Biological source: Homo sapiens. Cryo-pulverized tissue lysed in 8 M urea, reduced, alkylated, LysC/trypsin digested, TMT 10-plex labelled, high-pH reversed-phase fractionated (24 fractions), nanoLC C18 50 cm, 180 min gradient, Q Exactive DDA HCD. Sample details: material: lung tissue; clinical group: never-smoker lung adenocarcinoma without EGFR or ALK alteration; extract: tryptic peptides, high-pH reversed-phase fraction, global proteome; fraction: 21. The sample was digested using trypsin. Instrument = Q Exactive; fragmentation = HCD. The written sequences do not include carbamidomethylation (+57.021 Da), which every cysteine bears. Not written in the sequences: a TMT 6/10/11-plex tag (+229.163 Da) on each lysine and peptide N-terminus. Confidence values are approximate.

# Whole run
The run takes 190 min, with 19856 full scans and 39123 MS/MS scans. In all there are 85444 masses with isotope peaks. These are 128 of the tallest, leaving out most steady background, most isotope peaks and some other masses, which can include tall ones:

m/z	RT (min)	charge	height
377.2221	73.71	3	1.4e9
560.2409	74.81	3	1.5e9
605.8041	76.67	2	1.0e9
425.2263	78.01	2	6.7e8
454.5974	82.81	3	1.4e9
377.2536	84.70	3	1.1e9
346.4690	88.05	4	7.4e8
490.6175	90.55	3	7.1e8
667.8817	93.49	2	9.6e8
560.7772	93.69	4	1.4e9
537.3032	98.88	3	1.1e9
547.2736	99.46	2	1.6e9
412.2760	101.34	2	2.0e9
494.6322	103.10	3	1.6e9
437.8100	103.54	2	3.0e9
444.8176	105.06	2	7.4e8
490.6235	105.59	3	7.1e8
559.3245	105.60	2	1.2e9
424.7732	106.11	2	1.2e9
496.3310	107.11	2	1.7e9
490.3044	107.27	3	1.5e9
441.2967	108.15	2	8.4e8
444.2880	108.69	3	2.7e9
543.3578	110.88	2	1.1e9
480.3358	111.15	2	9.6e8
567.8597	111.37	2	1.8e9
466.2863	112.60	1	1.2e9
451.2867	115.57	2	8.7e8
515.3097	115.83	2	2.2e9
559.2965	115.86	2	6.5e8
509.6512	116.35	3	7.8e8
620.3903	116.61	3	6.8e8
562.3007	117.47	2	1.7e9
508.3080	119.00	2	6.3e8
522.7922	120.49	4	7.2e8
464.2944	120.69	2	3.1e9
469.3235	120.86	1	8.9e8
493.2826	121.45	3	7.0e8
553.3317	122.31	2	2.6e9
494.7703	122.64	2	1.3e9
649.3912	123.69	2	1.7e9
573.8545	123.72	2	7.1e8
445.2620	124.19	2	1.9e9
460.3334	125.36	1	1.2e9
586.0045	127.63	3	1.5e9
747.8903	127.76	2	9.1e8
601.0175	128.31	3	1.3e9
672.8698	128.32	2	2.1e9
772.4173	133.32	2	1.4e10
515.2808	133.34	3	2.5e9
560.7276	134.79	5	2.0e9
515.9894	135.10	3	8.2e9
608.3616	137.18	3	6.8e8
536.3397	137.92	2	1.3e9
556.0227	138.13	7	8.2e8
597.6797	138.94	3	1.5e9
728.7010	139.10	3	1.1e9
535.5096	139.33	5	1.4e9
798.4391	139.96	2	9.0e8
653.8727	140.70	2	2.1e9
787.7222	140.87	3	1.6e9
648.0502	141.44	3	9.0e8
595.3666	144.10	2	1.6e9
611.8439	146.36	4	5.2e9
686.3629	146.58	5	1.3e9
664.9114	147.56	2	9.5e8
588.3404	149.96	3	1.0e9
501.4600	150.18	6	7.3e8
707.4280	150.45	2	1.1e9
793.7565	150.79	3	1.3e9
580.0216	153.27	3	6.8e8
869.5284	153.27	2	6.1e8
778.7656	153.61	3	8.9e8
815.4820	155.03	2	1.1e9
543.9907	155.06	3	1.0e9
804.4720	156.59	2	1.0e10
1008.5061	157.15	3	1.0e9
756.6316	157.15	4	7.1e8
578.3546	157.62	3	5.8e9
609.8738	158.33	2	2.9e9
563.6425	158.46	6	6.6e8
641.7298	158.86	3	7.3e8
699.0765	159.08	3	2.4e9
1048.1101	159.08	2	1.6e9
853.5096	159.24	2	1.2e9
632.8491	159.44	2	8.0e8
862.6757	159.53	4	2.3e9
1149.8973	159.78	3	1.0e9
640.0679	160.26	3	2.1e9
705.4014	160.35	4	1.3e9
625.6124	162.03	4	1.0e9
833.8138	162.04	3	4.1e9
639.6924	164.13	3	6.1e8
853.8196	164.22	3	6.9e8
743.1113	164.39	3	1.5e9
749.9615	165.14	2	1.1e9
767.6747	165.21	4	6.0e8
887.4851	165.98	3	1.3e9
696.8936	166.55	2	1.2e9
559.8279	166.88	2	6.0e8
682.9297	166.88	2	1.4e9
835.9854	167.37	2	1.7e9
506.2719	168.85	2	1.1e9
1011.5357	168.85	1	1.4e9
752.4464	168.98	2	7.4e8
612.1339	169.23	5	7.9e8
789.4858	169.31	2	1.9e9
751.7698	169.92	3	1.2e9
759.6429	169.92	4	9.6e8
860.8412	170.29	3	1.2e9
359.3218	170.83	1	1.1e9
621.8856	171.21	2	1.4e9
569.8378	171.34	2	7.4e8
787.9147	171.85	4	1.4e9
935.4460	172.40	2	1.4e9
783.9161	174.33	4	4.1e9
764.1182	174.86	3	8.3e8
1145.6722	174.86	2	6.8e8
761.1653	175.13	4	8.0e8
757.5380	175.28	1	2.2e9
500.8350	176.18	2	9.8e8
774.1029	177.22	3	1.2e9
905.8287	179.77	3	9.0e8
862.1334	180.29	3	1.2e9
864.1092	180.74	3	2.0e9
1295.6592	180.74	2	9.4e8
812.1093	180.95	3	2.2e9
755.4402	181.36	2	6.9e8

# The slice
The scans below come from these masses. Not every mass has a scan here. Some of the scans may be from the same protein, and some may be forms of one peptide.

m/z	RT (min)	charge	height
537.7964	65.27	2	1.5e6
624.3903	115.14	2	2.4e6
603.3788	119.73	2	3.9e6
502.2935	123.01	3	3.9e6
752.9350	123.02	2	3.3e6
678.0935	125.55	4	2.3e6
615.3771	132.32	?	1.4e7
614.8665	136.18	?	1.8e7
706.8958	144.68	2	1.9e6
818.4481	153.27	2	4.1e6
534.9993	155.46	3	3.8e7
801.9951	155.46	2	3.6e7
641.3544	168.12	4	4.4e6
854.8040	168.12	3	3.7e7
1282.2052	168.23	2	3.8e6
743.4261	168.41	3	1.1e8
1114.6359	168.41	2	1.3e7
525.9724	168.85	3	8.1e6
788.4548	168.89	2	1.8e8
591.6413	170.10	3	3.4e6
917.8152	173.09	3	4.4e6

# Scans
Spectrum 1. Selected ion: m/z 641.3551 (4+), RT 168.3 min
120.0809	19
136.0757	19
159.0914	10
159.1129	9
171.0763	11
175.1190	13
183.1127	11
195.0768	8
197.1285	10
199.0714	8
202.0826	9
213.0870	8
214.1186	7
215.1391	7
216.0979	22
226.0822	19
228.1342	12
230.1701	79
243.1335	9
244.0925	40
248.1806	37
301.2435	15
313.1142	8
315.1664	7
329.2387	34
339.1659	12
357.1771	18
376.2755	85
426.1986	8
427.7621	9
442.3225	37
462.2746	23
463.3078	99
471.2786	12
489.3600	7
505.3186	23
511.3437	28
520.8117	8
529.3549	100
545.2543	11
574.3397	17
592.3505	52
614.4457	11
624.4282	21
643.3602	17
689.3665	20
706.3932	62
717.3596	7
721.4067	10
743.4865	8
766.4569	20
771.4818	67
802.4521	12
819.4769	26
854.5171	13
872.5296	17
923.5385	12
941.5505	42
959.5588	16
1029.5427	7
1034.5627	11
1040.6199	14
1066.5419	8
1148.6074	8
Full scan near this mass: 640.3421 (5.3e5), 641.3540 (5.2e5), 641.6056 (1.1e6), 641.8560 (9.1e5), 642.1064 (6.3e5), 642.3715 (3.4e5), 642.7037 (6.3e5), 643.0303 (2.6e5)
Assignments: 376.2755 = y1; 463.3078 = y2; 592.3505 = y3; 706.3932 = y4; 819.4769 = y5; 1034.5627 = y7; 1148.6074 = y8; 329.2387 = b1; 442.3225 = b2; 529.3549 = b3; 771.4818 = b5; 872.5296 = b6; 959.5588 = b7; 574.3397 = y3-H2O; 689.3665 = y4-NH3; 802.4521 = y5-NH3; 511.3437 = b3-H2O; 624.4282 = b4-H2O; 854.5171 = b6-H2O; 941.5505 = b7-H2O; 1040.6199 = b8-H2O; 301.2435 = a1; 743.4865 = a5; 202.0826 = internal NS; 214.1186 = internal VN; 215.1391 = internal LE-CO; 216.0979 = internal SQ; 226.0822 = internal NE-H2O; 228.1342 = internal LN; 243.1335 = internal LE; 244.0925 = internal NE; 315.1664 = internal LNS; 339.1659 = internal NEL-H2O; 357.1771 = internal NEL; 230.1701 = intact tag
Peptide: VLSLETSVNELNSQLNESK
Estimated confidence: firm, 99%
Lower-ranked matches: nothing close

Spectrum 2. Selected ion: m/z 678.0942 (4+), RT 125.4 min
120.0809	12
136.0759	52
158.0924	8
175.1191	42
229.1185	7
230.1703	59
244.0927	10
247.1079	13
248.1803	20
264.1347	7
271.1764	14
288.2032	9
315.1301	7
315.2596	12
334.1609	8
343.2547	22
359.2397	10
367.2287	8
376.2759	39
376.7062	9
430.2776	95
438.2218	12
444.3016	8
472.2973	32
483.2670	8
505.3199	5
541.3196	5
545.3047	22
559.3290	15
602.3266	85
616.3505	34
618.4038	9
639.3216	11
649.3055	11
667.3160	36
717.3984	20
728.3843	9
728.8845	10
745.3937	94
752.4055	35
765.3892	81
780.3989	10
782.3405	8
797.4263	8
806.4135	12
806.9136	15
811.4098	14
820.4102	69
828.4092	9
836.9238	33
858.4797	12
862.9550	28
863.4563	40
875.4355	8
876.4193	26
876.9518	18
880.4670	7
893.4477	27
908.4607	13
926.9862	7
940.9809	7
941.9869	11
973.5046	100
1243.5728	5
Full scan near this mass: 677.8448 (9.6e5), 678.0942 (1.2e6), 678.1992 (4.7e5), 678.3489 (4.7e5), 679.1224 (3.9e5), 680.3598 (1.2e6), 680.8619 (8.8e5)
Assignments: 175.1191 = y1; 288.2032 = y2; 359.2397 = y3; 430.2776 = y4; 545.3047 = y5; 602.3266 = y6; 765.3892 = y7; 893.4477 = y8; 343.2547 = b1; 472.2973 = b2; 559.3290 = b3; 616.3505 = b4; 745.3937 = b5; 858.4797 = b6; 973.5046 = b7; 158.0924 = y1-NH3; 271.1764 = y2-NH3; 875.4355 = y8-H2O; 876.4193 = y8-NH3; 438.2218 = y8-H2O(2+); 541.3196 = b3-H2O; 315.2596 = a1; 444.3016 = a2; 717.3984 = a5; 229.1185 = internal LD; 244.0927 = internal GDA; 315.1301 = internal GDAA; 136.0759 = immonium Y; 230.1703 = intact tag
Peptide: IESGELDPERM(ox)GSGIQYGDAALR
Estimated confidence: good, 90%
Lower-ranked matches: nothing close

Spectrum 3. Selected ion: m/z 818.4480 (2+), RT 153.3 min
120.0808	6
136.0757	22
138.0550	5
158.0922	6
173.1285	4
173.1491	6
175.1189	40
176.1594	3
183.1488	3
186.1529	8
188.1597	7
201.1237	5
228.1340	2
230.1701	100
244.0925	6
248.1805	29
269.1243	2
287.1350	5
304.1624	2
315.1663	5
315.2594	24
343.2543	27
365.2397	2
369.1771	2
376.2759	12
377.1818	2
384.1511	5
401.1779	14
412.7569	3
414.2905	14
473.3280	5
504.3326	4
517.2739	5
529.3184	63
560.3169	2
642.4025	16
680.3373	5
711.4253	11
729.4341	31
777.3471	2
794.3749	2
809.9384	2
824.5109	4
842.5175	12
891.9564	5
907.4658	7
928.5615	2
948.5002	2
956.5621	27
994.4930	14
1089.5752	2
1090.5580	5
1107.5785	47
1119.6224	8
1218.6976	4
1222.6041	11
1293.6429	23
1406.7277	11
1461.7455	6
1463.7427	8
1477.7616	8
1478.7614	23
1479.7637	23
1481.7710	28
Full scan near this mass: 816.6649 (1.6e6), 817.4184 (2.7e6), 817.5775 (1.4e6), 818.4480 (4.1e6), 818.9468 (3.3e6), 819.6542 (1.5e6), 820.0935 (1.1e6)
Assignments: 175.1189 = y1; 304.1624 = y2; 517.2739 = y4; 680.3373 = y5; 794.3749 = y6; 907.4658 = y7; 994.4930 = y8; 1107.5785 = y9; 1222.6041 = y10; 1293.6429 = y11; 343.2543 = b1; 414.2905 = b2; 529.3184 = b3; 642.4025 = b4; 729.4341 = b5; 842.5175 = b6; 956.5621 = b7; 1119.6224 = b8; 1218.6976 = b9; 158.0922 = y1-NH3; 287.1350 = y2-NH3; 401.1779 = y3-NH3; 777.3471 = y6-NH3; 1089.5752 = y9-H2O; 1090.5580 = y9-NH3; 711.4253 = b5-H2O; 824.5109 = b6-H2O; 315.2594 = a1; 928.5615 = a7; 809.9384 = precursor-NH3(2+); 173.1285 = internal IS-CO; 201.1237 = internal IS; 228.1340 = internal IN; 244.0925 = internal NE; 315.1663 = internal SIN; 377.1818 = internal NYV; 136.0757 = immonium Y; 230.1701 = intact tag
Peptide: LADISINYVNER
Estimated confidence: firm, 99%
Lower-ranked matches: nothing close

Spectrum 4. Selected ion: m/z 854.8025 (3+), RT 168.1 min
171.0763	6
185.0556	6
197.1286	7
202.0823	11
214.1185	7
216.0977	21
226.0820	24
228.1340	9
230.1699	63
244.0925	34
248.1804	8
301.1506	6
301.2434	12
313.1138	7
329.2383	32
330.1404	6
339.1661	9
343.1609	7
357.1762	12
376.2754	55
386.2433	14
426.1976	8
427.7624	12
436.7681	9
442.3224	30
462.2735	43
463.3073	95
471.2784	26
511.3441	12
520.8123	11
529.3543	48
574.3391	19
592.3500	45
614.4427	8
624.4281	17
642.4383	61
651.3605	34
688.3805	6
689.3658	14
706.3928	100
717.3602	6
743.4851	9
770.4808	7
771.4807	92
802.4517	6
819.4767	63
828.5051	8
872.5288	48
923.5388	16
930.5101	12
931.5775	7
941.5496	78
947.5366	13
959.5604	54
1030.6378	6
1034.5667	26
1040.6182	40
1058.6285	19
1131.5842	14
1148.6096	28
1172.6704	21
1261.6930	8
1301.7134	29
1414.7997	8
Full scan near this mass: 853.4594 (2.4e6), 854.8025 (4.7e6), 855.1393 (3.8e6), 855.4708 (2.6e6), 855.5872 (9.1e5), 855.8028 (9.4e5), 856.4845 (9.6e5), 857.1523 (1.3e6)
Same neutral mass as scan 1, at another charge and at about the same time. The peaks in common include scan 1's b7, y1, y2, y3, y4, y5, y7 and y8.
Assignments: 376.2754 = y1; 463.3073 = y2; 592.3500 = y3; 706.3928 = y4; 819.4767 = y5; 947.5366 = y6; 1034.5667 = y7; 1148.6096 = y8; 1261.6930 = y9; 329.2383 = b1; 442.3224 = b2; 529.3543 = b3; 642.4383 = b4; 771.4807 = b5; 872.5288 = b6; 959.5604 = b7; 1058.6285 = b8; 1172.6704 = b9; 1301.7134 = b10; 1414.7997 = b11; 574.3391 = y3-H2O; 688.3805 = y4-H2O; 689.3658 = y4-NH3; 802.4517 = y5-NH3; 930.5101 = y6-NH3; 1131.5842 = y8-NH3; 511.3441 = b3-H2O; 624.4281 = b4-H2O; 941.5496 = b7-H2O; 1040.6182 = b8-H2O; 301.2434 = a1; 614.4427 = a4; 743.4851 = a5; 1030.6378 = a8; 202.0823 = internal NS; 214.1185 = internal VN; 216.0977 = internal SQ; 226.0820 = internal NE-H2O; 228.1340 = internal LN; 244.0925 = internal NE; 301.1506 = internal SVN; 330.1404 = internal NSQ; 339.1661 = internal NEL-H2O; 343.1609 = internal VNE; 357.1762 = internal NEL; 230.1699 = intact tag
Peptide: VLSLETSVNELNSQLNESK
Estimated confidence: firm, 99%
Lower-ranked matches: nothing close

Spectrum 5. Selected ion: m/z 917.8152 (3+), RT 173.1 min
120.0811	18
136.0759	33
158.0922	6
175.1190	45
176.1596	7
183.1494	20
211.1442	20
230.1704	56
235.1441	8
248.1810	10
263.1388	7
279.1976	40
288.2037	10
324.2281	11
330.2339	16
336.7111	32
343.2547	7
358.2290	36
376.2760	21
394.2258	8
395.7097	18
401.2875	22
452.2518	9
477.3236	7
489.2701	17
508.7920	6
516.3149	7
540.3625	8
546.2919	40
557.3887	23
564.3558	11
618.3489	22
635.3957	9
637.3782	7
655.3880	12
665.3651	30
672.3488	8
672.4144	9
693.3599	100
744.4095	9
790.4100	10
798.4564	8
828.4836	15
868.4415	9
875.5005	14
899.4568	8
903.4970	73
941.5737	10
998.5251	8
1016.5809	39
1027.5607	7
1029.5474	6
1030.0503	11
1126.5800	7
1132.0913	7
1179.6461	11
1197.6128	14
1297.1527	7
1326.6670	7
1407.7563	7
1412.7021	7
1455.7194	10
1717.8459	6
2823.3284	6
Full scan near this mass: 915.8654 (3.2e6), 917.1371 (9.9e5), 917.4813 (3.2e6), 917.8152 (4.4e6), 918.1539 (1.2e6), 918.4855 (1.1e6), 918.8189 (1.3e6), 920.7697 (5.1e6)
Assignments: 175.1190 = y1; 288.2037 = y2; 401.2875 = y3; 557.3887 = y4; 279.1976 = y4(2+); 672.4144 = y5; 336.7111 = y5(2+); 394.2258 = y6(2+); 672.3488 = y11(2+); 1029.5474 = y17(2+); 358.2290 = b1; 489.2701 = b2; 546.2919 = b3; 693.3599 = b4; 790.4100 = b5; 903.4970 = b6; 1016.5809 = b7; 1179.6461 = b8; 1407.7563 = b10; 158.0922 = y1-NH3; 540.3625 = y4-NH3; 655.3880 = y5-NH3; 899.4568 = y7-NH3; 998.5251 = y8-NH3; 1126.5800 = y9-NH3; 1326.6670 = y11-NH3; 1455.7194 = y12-NH3; 1717.8459 = y14-NH3; 330.2339 = a1; 665.3651 = a4; 875.5005 = a6; 183.1494 = internal PL-CO; 211.1442 = internal PL; 235.1441 = internal YV-CO; 263.1388 = internal YV; 324.2281 = internal PLI; 120.0811 = immonium F; 136.0759 = immonium Y; 230.1704 = intact tag; 1030.0503 = y17(2+)+i
Peptide: QMGFPLIYVEAEQVEDDRLLR isolated at M+1
Estimated confidence: good, 90%
Lower-ranked matches: nothing close

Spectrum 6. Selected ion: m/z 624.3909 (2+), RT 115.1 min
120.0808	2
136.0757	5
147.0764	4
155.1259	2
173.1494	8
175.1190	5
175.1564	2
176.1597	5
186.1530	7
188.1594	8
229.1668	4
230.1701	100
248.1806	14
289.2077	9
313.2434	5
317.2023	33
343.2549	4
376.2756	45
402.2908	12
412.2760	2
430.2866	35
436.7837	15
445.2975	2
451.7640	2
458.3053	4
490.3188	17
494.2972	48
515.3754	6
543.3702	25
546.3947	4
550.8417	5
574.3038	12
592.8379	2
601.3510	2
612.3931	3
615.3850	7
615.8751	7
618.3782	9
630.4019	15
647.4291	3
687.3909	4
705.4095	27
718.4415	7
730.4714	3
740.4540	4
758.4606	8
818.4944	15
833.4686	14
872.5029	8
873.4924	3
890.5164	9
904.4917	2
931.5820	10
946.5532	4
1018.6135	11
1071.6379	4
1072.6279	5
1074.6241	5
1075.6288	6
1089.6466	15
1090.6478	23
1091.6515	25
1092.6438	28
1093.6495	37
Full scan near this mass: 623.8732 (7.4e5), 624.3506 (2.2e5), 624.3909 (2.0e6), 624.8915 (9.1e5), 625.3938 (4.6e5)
Assignments: 376.2756 = y1; 490.3188 = y2; 618.3782 = y3; 705.4095 = y4; 818.4944 = y5; 931.5820 = y6; 317.2023 = b1; 430.2866 = b2; 543.3702 = b3; 630.4019 = b4; 758.4606 = b5; 872.5029 = b6; 601.3510 = y3-NH3; 412.2760 = b2-H2O; 612.3931 = b4-H2O; 740.4540 = b5-H2O; 289.2077 = a1; 402.2908 = a2; 515.3754 = a3; 730.4714 = a5; 615.3850 = precursor-H2O(2+); 615.8751 = precursor-NH3(2+); 230.1701 = intact tag
Peptide: SLLSQNK
Estimated confidence: firm, 99%
Lower-ranked matches: nothing close

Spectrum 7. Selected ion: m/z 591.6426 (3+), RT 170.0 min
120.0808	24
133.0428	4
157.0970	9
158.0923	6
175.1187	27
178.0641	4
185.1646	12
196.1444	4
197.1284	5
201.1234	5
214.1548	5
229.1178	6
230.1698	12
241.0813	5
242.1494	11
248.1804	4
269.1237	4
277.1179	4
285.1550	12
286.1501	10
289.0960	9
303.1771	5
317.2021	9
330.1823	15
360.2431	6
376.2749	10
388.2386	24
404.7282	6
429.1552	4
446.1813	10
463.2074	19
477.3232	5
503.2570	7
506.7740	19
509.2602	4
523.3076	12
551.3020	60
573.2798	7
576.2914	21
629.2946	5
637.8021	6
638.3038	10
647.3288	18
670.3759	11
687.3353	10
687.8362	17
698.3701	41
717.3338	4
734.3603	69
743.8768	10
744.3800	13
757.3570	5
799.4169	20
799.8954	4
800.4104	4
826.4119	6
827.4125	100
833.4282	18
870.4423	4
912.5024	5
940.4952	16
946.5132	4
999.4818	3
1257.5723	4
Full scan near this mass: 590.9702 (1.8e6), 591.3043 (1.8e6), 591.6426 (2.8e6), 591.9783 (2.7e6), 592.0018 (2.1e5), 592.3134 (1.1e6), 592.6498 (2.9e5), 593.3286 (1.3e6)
Assignments: 175.1187 = y1; 303.1771 = y2; 463.2074 = y3; 576.2914 = y4; 647.3288 = y5; 734.3603 = y6; 833.4282 = y7; 946.5132 = y8; 317.2021 = b1; 388.2386 = b2; 551.3020 = b3; 698.3701 = b4; 827.4125 = b5; 940.4952 = b6; 158.0923 = y1-NH3; 286.1501 = y2-NH3; 446.1813 = y3-NH3; 717.3338 = y6-NH3; 360.2431 = a2; 523.3076 = a3; 670.3759 = a4; 799.4169 = a5; 912.5024 = a6; 277.1179 = internal FE; 289.0960 = internal CQ; 120.0808 = immonium F; 133.0428 = immonium C(cam); 230.1698 = intact tag
Peptide: SAYFELVSALCQR
Estimated confidence: firm, 99%
Lower-ranked matches: nothing close

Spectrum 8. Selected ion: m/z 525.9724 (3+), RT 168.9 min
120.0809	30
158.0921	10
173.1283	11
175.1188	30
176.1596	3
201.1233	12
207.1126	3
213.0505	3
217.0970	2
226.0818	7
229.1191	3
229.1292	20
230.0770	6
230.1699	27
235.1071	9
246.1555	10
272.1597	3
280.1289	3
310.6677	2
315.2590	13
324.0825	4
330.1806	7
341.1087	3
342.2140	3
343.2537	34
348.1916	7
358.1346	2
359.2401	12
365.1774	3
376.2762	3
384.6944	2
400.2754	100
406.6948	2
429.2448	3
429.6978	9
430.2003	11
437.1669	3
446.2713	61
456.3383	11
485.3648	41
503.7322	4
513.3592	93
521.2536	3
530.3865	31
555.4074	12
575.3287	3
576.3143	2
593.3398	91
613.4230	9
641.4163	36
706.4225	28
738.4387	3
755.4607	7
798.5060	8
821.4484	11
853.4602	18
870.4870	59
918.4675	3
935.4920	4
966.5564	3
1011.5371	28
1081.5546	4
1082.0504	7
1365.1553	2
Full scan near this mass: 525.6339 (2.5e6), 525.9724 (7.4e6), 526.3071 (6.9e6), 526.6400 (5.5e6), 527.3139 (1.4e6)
Assignments: 175.1188 = y1; 246.1555 = y2; 359.2401 = y3; 446.2713 = y4; 593.3398 = y5; 706.4225 = y6; 821.4484 = y7; 935.4920 = y8; 343.2537 = b1; 400.2754 = b2; 513.3592 = b3; 641.4163 = b4; 755.4607 = b5; 870.4870 = b6; 158.0921 = y1-NH3; 229.1292 = y2-NH3; 342.2140 = y3-NH3; 429.2448 = y4-NH3; 575.3287 = y5-H2O; 576.3143 = y5-NH3; 918.4675 = y8-NH3; 738.4387 = b5-NH3; 853.4602 = b6-NH3; 315.2590 = a1; 485.3648 = a3; 613.4230 = a4; 173.1283 = internal SL-CO; 201.1233 = internal SL; 207.1126 = internal FS-CO; 217.0970 = internal FS-H2O; 229.1191 = internal DL; 230.0770 = internal ND; 235.1071 = internal FS; 272.1597 = internal SLA; 330.1806 = internal LFS-H2O; 348.1916 = internal LFS; 358.1346 = internal QND; 120.0809 = immonium F; 230.1699 = intact tag
Peptide: LGLQNDLFSLAR
Estimated confidence: firm, 99%
Lower-ranked matches: nothing close

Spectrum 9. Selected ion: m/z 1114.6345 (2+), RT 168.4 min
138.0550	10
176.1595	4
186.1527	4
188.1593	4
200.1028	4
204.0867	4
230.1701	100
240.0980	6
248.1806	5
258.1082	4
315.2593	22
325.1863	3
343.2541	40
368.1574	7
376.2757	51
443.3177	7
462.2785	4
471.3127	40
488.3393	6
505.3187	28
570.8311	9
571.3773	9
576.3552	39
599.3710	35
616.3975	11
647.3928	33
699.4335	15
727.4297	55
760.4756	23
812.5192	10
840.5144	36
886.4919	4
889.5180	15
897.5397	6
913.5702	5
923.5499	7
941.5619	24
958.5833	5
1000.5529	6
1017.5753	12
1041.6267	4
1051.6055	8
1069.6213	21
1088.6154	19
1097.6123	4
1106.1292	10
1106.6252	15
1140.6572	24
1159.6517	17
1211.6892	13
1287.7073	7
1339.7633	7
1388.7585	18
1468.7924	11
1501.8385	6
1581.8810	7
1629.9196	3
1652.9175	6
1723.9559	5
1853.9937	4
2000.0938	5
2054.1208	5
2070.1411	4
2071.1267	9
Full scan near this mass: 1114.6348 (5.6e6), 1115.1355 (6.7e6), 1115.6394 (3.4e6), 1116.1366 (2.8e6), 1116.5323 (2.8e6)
Assignments: 376.2757 = y1; 505.3187 = y2; 576.3552 = y3; 647.3928 = y4; 760.4756 = y5; 889.5180 = y6; 1017.5753 = y7; 1088.6154 = y8; 1159.6517 = y9; 1287.7073 = y10; 1388.7585 = y11; 1501.8385 = y12; 343.2541 = b1; 471.3127 = b2; 599.3710 = b3; 727.4297 = b4; 840.5144 = b5; 941.5619 = b6; 1069.6213 = b7; 1140.6572 = b8; 1211.6892 = b9; 1339.7633 = b10; 1468.7924 = b11; 1581.8810 = b12; 1652.9175 = b13; 1723.9559 = b14; 1000.5529 = y7-NH3; 923.5499 = b6-H2O; 1051.6055 = b7-H2O; 315.2593 = a1; 443.3177 = a2; 571.3773 = a3; 699.4335 = a4; 812.5192 = a5; 913.5702 = a6; 1041.6267 = a7; 1106.1292 = precursor-NH3(2+); 200.1028 = internal QA; 240.0980 = internal QE-H2O; 258.1082 = internal QE; 230.1701 = intact tag; 1106.6252 = precursor-NH3(2+)+i
Peptide: LQQQLTQAAQELAAEK
Estimated confidence: firm, 99%
Lower-ranked matches: nothing close

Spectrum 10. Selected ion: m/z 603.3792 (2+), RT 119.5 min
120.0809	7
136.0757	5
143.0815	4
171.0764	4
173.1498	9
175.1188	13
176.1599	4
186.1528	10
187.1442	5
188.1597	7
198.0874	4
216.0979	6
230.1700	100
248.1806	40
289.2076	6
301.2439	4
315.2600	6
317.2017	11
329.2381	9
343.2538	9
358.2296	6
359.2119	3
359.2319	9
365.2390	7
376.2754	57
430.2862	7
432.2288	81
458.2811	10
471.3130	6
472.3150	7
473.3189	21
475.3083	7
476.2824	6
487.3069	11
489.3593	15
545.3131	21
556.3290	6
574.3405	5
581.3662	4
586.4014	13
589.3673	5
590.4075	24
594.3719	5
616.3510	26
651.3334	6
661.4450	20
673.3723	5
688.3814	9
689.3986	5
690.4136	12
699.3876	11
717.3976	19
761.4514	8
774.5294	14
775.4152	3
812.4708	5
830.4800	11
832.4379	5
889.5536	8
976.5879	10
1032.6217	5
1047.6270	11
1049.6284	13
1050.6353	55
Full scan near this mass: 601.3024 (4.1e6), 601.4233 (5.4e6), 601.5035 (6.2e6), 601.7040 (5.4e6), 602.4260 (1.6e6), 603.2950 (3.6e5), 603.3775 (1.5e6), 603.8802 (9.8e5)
Assignments: 376.2754 = y1; 489.3593 = y2; 590.4075 = y3; 661.4450 = y4; 774.5294 = y5; 889.5536 = y6; 317.2017 = b1; 432.2288 = b2; 545.3131 = b3; 616.3510 = b4; 717.3976 = b5; 830.4800 = b6; 699.3876 = b5-H2O; 812.4708 = b6-H2O; 289.2076 = a1; 689.3986 = a5; 594.3719 = precursor-H2O(2+); 230.1700 = intact tag
Peptide: SDIATIK
Estimated confidence: firm, 99%
Lower-ranked matches: nothing close

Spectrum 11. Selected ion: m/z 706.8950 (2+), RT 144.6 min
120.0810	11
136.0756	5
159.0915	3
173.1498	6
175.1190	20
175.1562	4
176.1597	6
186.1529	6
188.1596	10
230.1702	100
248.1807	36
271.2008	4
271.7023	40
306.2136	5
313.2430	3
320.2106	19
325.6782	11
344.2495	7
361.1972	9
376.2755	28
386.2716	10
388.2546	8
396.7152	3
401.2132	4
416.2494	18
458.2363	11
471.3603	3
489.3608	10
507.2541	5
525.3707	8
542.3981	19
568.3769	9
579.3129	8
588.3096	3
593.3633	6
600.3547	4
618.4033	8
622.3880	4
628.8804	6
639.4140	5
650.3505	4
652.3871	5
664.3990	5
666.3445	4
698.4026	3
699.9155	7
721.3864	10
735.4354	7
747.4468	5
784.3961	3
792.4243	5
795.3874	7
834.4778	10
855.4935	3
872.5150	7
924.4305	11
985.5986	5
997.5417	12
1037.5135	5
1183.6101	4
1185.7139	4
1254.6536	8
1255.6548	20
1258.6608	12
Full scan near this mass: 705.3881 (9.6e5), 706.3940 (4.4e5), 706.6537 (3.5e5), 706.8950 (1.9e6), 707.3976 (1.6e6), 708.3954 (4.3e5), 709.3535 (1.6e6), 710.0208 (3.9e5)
Assignments: 376.2755 = y1; 489.3608 = y2; 618.4033 = y3; 747.4468 = y4; 834.4778 = y5; 997.5417 = y6; 416.2494 = b1; 579.3129 = b2; 666.3445 = b3; 795.3874 = b4; 924.4305 = b5; 1037.5135 = b6; 388.2546 = a1; 136.0756 = immonium Y; 159.0915 = immonium W; 230.1702 = intact tag
Peptide: WYSEELK
Estimated confidence: firm, 99%
Lower-ranked matches: nothing close

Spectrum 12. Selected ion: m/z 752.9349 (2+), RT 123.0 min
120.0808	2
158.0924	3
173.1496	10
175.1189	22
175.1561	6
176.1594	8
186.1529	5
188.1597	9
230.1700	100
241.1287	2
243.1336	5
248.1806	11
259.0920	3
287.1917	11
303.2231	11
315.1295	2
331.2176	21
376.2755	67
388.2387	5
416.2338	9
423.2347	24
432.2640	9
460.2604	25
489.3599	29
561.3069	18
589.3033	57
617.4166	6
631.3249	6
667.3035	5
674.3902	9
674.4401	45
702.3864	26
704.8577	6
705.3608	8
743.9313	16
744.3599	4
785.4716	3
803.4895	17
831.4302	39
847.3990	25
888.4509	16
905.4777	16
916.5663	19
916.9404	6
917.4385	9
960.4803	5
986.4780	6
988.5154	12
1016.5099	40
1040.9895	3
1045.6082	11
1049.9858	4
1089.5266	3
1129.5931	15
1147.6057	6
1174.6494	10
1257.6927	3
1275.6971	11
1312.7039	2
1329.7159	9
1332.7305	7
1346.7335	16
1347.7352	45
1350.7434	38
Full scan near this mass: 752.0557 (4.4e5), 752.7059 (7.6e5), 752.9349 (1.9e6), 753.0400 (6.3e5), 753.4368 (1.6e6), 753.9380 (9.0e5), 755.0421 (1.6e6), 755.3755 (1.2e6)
Assignments: 376.2755 = y1; 489.3599 = y2; 617.4166 = y3; 674.4401 = y4; 803.4895 = y5; 916.5663 = y6; 1045.6082 = y7; 1174.6494 = y8; 331.2176 = b1; 460.2604 = b2; 589.3033 = b3; 702.3864 = b4; 831.4302 = b5; 888.4509 = b6; 1016.5099 = b7; 1129.5931 = b8; 785.4716 = y5-H2O; 303.2231 = a1; 432.2640 = a2; 561.3069 = a3; 674.3902 = a4; 988.5154 = a7; 743.9313 = precursor-H2O(2+); 243.1336 = internal EL; 259.0920 = internal EE; 315.1295 = internal EGQ; 230.1700 = intact tag
Peptide: TEELEGQIK
Estimated confidence: firm, 99%
Lower-ranked matches: nothing close

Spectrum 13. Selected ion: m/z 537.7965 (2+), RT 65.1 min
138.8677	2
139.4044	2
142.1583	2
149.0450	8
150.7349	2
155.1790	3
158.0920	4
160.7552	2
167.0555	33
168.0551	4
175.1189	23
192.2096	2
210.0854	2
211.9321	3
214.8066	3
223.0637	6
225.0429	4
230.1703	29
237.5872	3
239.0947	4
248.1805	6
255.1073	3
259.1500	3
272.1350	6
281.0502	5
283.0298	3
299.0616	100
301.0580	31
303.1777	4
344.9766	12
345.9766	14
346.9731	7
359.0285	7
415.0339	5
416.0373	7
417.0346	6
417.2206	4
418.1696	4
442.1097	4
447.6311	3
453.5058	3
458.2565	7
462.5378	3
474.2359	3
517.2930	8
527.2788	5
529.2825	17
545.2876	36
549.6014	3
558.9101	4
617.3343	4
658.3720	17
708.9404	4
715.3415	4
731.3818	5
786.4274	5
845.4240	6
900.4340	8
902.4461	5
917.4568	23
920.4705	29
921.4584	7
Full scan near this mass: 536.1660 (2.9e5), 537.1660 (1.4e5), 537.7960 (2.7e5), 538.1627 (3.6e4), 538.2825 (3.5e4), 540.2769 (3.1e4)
Assignments: 175.1189 = y1; 417.2206 = y3; 617.3343 = y5; 731.3818 = y6; 458.2565 = b2; 545.2876 = b3; 658.3720 = b4; 786.4274 = b5; 158.0920 = y1-NH3; 272.1350 = y2-NH3; 527.2788 = b3-H2O; 517.2930 = a3; 529.2825 = precursor-NH3(2+); 230.1703 = intact tag
Peptide: NNSIQNR
Estimated confidence: good, 95%
Lower-ranked matches: nothing close

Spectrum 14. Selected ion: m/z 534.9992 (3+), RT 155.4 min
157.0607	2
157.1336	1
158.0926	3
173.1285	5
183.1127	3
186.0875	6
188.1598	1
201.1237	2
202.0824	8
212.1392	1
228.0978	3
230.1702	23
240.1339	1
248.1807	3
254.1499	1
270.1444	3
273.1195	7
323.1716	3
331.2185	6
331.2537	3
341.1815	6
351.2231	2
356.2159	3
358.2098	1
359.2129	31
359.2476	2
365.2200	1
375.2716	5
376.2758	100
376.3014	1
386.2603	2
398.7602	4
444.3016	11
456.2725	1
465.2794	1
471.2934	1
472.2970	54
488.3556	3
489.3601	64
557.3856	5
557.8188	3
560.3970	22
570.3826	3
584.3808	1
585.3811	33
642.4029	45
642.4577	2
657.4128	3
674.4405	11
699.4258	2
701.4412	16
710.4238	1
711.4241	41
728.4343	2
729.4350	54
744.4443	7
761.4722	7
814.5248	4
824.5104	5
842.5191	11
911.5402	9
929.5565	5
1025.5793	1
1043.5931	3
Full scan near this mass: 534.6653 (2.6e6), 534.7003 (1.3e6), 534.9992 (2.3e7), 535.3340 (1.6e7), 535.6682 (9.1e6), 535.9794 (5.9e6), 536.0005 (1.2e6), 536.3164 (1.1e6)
Assignments: 376.2758 = y1; 489.3601 = y2; 560.3970 = y3; 674.4405 = y4; 761.4722 = y5; 359.2129 = b1; 472.2970 = b2; 585.3811 = b3; 642.4029 = b4; 729.4350 = b5; 842.5191 = b6; 929.5565 = b7; 1043.5931 = b8; 359.2476 = y1-NH3; 657.4128 = y4-NH3; 744.4443 = y5-NH3; 711.4241 = b5-H2O; 824.5104 = b6-H2O; 911.5402 = b7-H2O; 1025.5793 = b8-H2O; 331.2185 = a1; 444.3016 = a2; 557.3856 = a3; 701.4412 = a5; 814.5248 = a6; 158.0926 = internal NA-CO; 173.1285 = internal SL-CO; 183.1127 = internal SL-H2O; 186.0875 = internal NA; 201.1237 = internal SL; 202.0824 = internal SN; 273.1195 = internal SNA; 230.1702 = intact tag
Peptide: EIIGSLSNAIK
Estimated confidence: firm, 99%
Lower-ranked matches: nothing close

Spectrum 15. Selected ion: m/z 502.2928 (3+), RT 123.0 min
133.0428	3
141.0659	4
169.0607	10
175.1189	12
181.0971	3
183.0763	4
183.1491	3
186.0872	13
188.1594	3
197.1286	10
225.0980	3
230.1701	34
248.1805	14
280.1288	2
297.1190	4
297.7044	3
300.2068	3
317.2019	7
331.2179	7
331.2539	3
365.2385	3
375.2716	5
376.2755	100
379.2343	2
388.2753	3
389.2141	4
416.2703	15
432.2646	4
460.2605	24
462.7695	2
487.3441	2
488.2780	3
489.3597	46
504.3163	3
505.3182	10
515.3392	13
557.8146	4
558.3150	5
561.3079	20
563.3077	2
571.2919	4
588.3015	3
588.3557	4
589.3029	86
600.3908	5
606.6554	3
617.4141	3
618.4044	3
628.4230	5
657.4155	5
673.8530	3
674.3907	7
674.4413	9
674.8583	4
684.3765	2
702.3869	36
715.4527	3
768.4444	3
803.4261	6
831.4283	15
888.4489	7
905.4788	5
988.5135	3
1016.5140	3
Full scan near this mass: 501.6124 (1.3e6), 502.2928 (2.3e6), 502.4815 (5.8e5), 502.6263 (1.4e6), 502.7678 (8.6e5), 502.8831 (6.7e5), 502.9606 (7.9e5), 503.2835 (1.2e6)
The same neutral mass as scan 12, at another charge and at about the same time. Shared peaks include scan 12's b4, b5, b6, b7, y1, y2, y3 and y4.
Assignments: 376.2755 = y1; 489.3597 = y2; 617.4141 = y3; 674.4413 = y4; 331.2179 = b1; 460.2605 = b2; 589.3029 = b3; 702.3869 = b4; 831.4283 = b5; 888.4489 = b6; 1016.5140 = b7; 600.3908 = y3-NH3; 657.4155 = y4-NH3; 571.2919 = b3-H2O; 684.3765 = b4-H2O; 432.2646 = a2; 561.3079 = a3; 674.3907 = a4; 988.5135 = a7; 186.0872 = internal GQ; 230.1701 = intact tag
Peptide: TEELEGQIK
Estimated confidence: firm, 99%
Lower-ranked matches: nothing close

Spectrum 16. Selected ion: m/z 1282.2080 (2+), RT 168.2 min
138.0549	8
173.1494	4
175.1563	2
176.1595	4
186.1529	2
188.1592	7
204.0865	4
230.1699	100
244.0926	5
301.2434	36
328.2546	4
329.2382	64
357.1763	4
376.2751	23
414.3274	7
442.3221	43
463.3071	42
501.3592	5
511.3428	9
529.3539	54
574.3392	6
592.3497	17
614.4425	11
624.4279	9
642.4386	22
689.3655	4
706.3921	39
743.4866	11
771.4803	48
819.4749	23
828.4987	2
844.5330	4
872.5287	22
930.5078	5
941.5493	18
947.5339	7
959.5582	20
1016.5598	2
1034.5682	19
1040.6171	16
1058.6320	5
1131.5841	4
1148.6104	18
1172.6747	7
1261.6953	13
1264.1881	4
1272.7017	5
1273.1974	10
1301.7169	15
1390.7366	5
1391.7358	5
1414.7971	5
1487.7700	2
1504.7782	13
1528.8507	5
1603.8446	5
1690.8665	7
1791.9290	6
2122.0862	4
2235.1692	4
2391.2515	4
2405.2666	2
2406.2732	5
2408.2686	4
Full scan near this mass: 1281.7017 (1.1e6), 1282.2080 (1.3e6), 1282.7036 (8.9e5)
Assignments: 376.2751 = y1; 463.3071 = y2; 592.3497 = y3; 706.3921 = y4; 819.4749 = y5; 947.5339 = y6; 1034.5682 = y7; 1148.6104 = y8; 1261.6953 = y9; 1390.7366 = y10; 1504.7782 = y11; 1603.8446 = y12; 1690.8665 = y13; 1791.9290 = y14; 329.2382 = b1; 442.3221 = b2; 529.3539 = b3; 642.4386 = b4; 771.4803 = b5; 872.5287 = b6; 959.5582 = b7; 1058.6320 = b8; 1172.6747 = b9; 1301.7169 = b10; 1414.7971 = b11; 1528.8507 = b12; 574.3392 = y3-H2O; 689.3655 = y4-NH3; 930.5078 = y6-NH3; 1016.5598 = y7-H2O; 1131.5841 = y8-NH3; 511.3428 = b3-H2O; 624.4279 = b4-H2O; 941.5493 = b7-H2O; 1040.6171 = b8-H2O; 301.2434 = a1; 414.3274 = a2; 501.3592 = a3; 614.4425 = a4; 743.4866 = a5; 844.5330 = a6; 1272.7017 = precursor-H2O(2+); 1273.1974 = precursor-NH3(2+); 244.0926 = internal NE; 357.1763 = internal NEL; 230.1699 = intact tag; 1391.7358 = y10+i
Peptide: VLSLETSVNELNSQLNESK isolated at M+1
Estimated confidence: firm, 99%
Lower-ranked matches: nothing close

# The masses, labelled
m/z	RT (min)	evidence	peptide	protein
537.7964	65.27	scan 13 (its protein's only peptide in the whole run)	NNSIQNR	STX16 (rests on one peptide)
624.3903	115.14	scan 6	SLLSQNK	LTN1
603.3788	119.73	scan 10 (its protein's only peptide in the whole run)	SDIATIK	HTRA3 (rests on one peptide)
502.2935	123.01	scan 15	TEELEGQIK	EEA1
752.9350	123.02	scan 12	TEELEGQIK	EEA1
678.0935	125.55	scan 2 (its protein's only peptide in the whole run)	IESGELDPERM(ox)GSGIQYGDAALR	RAB4A (rests on one peptide)
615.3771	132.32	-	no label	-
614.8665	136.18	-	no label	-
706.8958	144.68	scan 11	WYSEELK	EEA1
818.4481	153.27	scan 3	LADISINYVNER	LTN1
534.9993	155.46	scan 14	EIIGSLSNAIK	FCHO2
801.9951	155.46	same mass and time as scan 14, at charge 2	EIIGSLSNAIK	FCHO2
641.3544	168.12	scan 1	VLSLETSVNELNSQLNESK	EEA1
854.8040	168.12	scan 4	VLSLETSVNELNSQLNESK	EEA1
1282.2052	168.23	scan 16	VLSLETSVNELNSQLNESK isolated at M+1	EEA1
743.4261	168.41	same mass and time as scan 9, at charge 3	LQQQLTQAAQELAAEK	EEA1
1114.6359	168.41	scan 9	LQQQLTQAAQELAAEK	EEA1
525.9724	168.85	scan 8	LGLQNDLFSLAR	NPEPPS
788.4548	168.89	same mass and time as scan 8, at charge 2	LGLQNDLFSLAR	NPEPPS
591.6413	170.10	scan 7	SAYFELVSALCQR	LTN1
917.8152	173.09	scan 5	QMGFPLIYVEAEQVEDDRLLR isolated at M+1	NPEPPS

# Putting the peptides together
- Scans 1, 4, 9, 11, 12, 15 and 16: 4 peptides of Early endosome antigen 1 (EEA1, Q15075). These scans cover residues 104-110, 616-634, 725-733 and 996-1011 of its 1411 residues.
- Scans 3, 6 and 7: 3 peptides of E3 ubiquitin-protein ligase listerin (LTN1, O94822). These scans cover residues 253-259, 273-285 and 597-608 of its 1766 residues.
- Scans 5 and 8: 2 peptides of Puromycin-sensitive aminopeptidase (NPEPPS, P55786). These scans cover residues 500-520 and 616-627 of its 919 residues.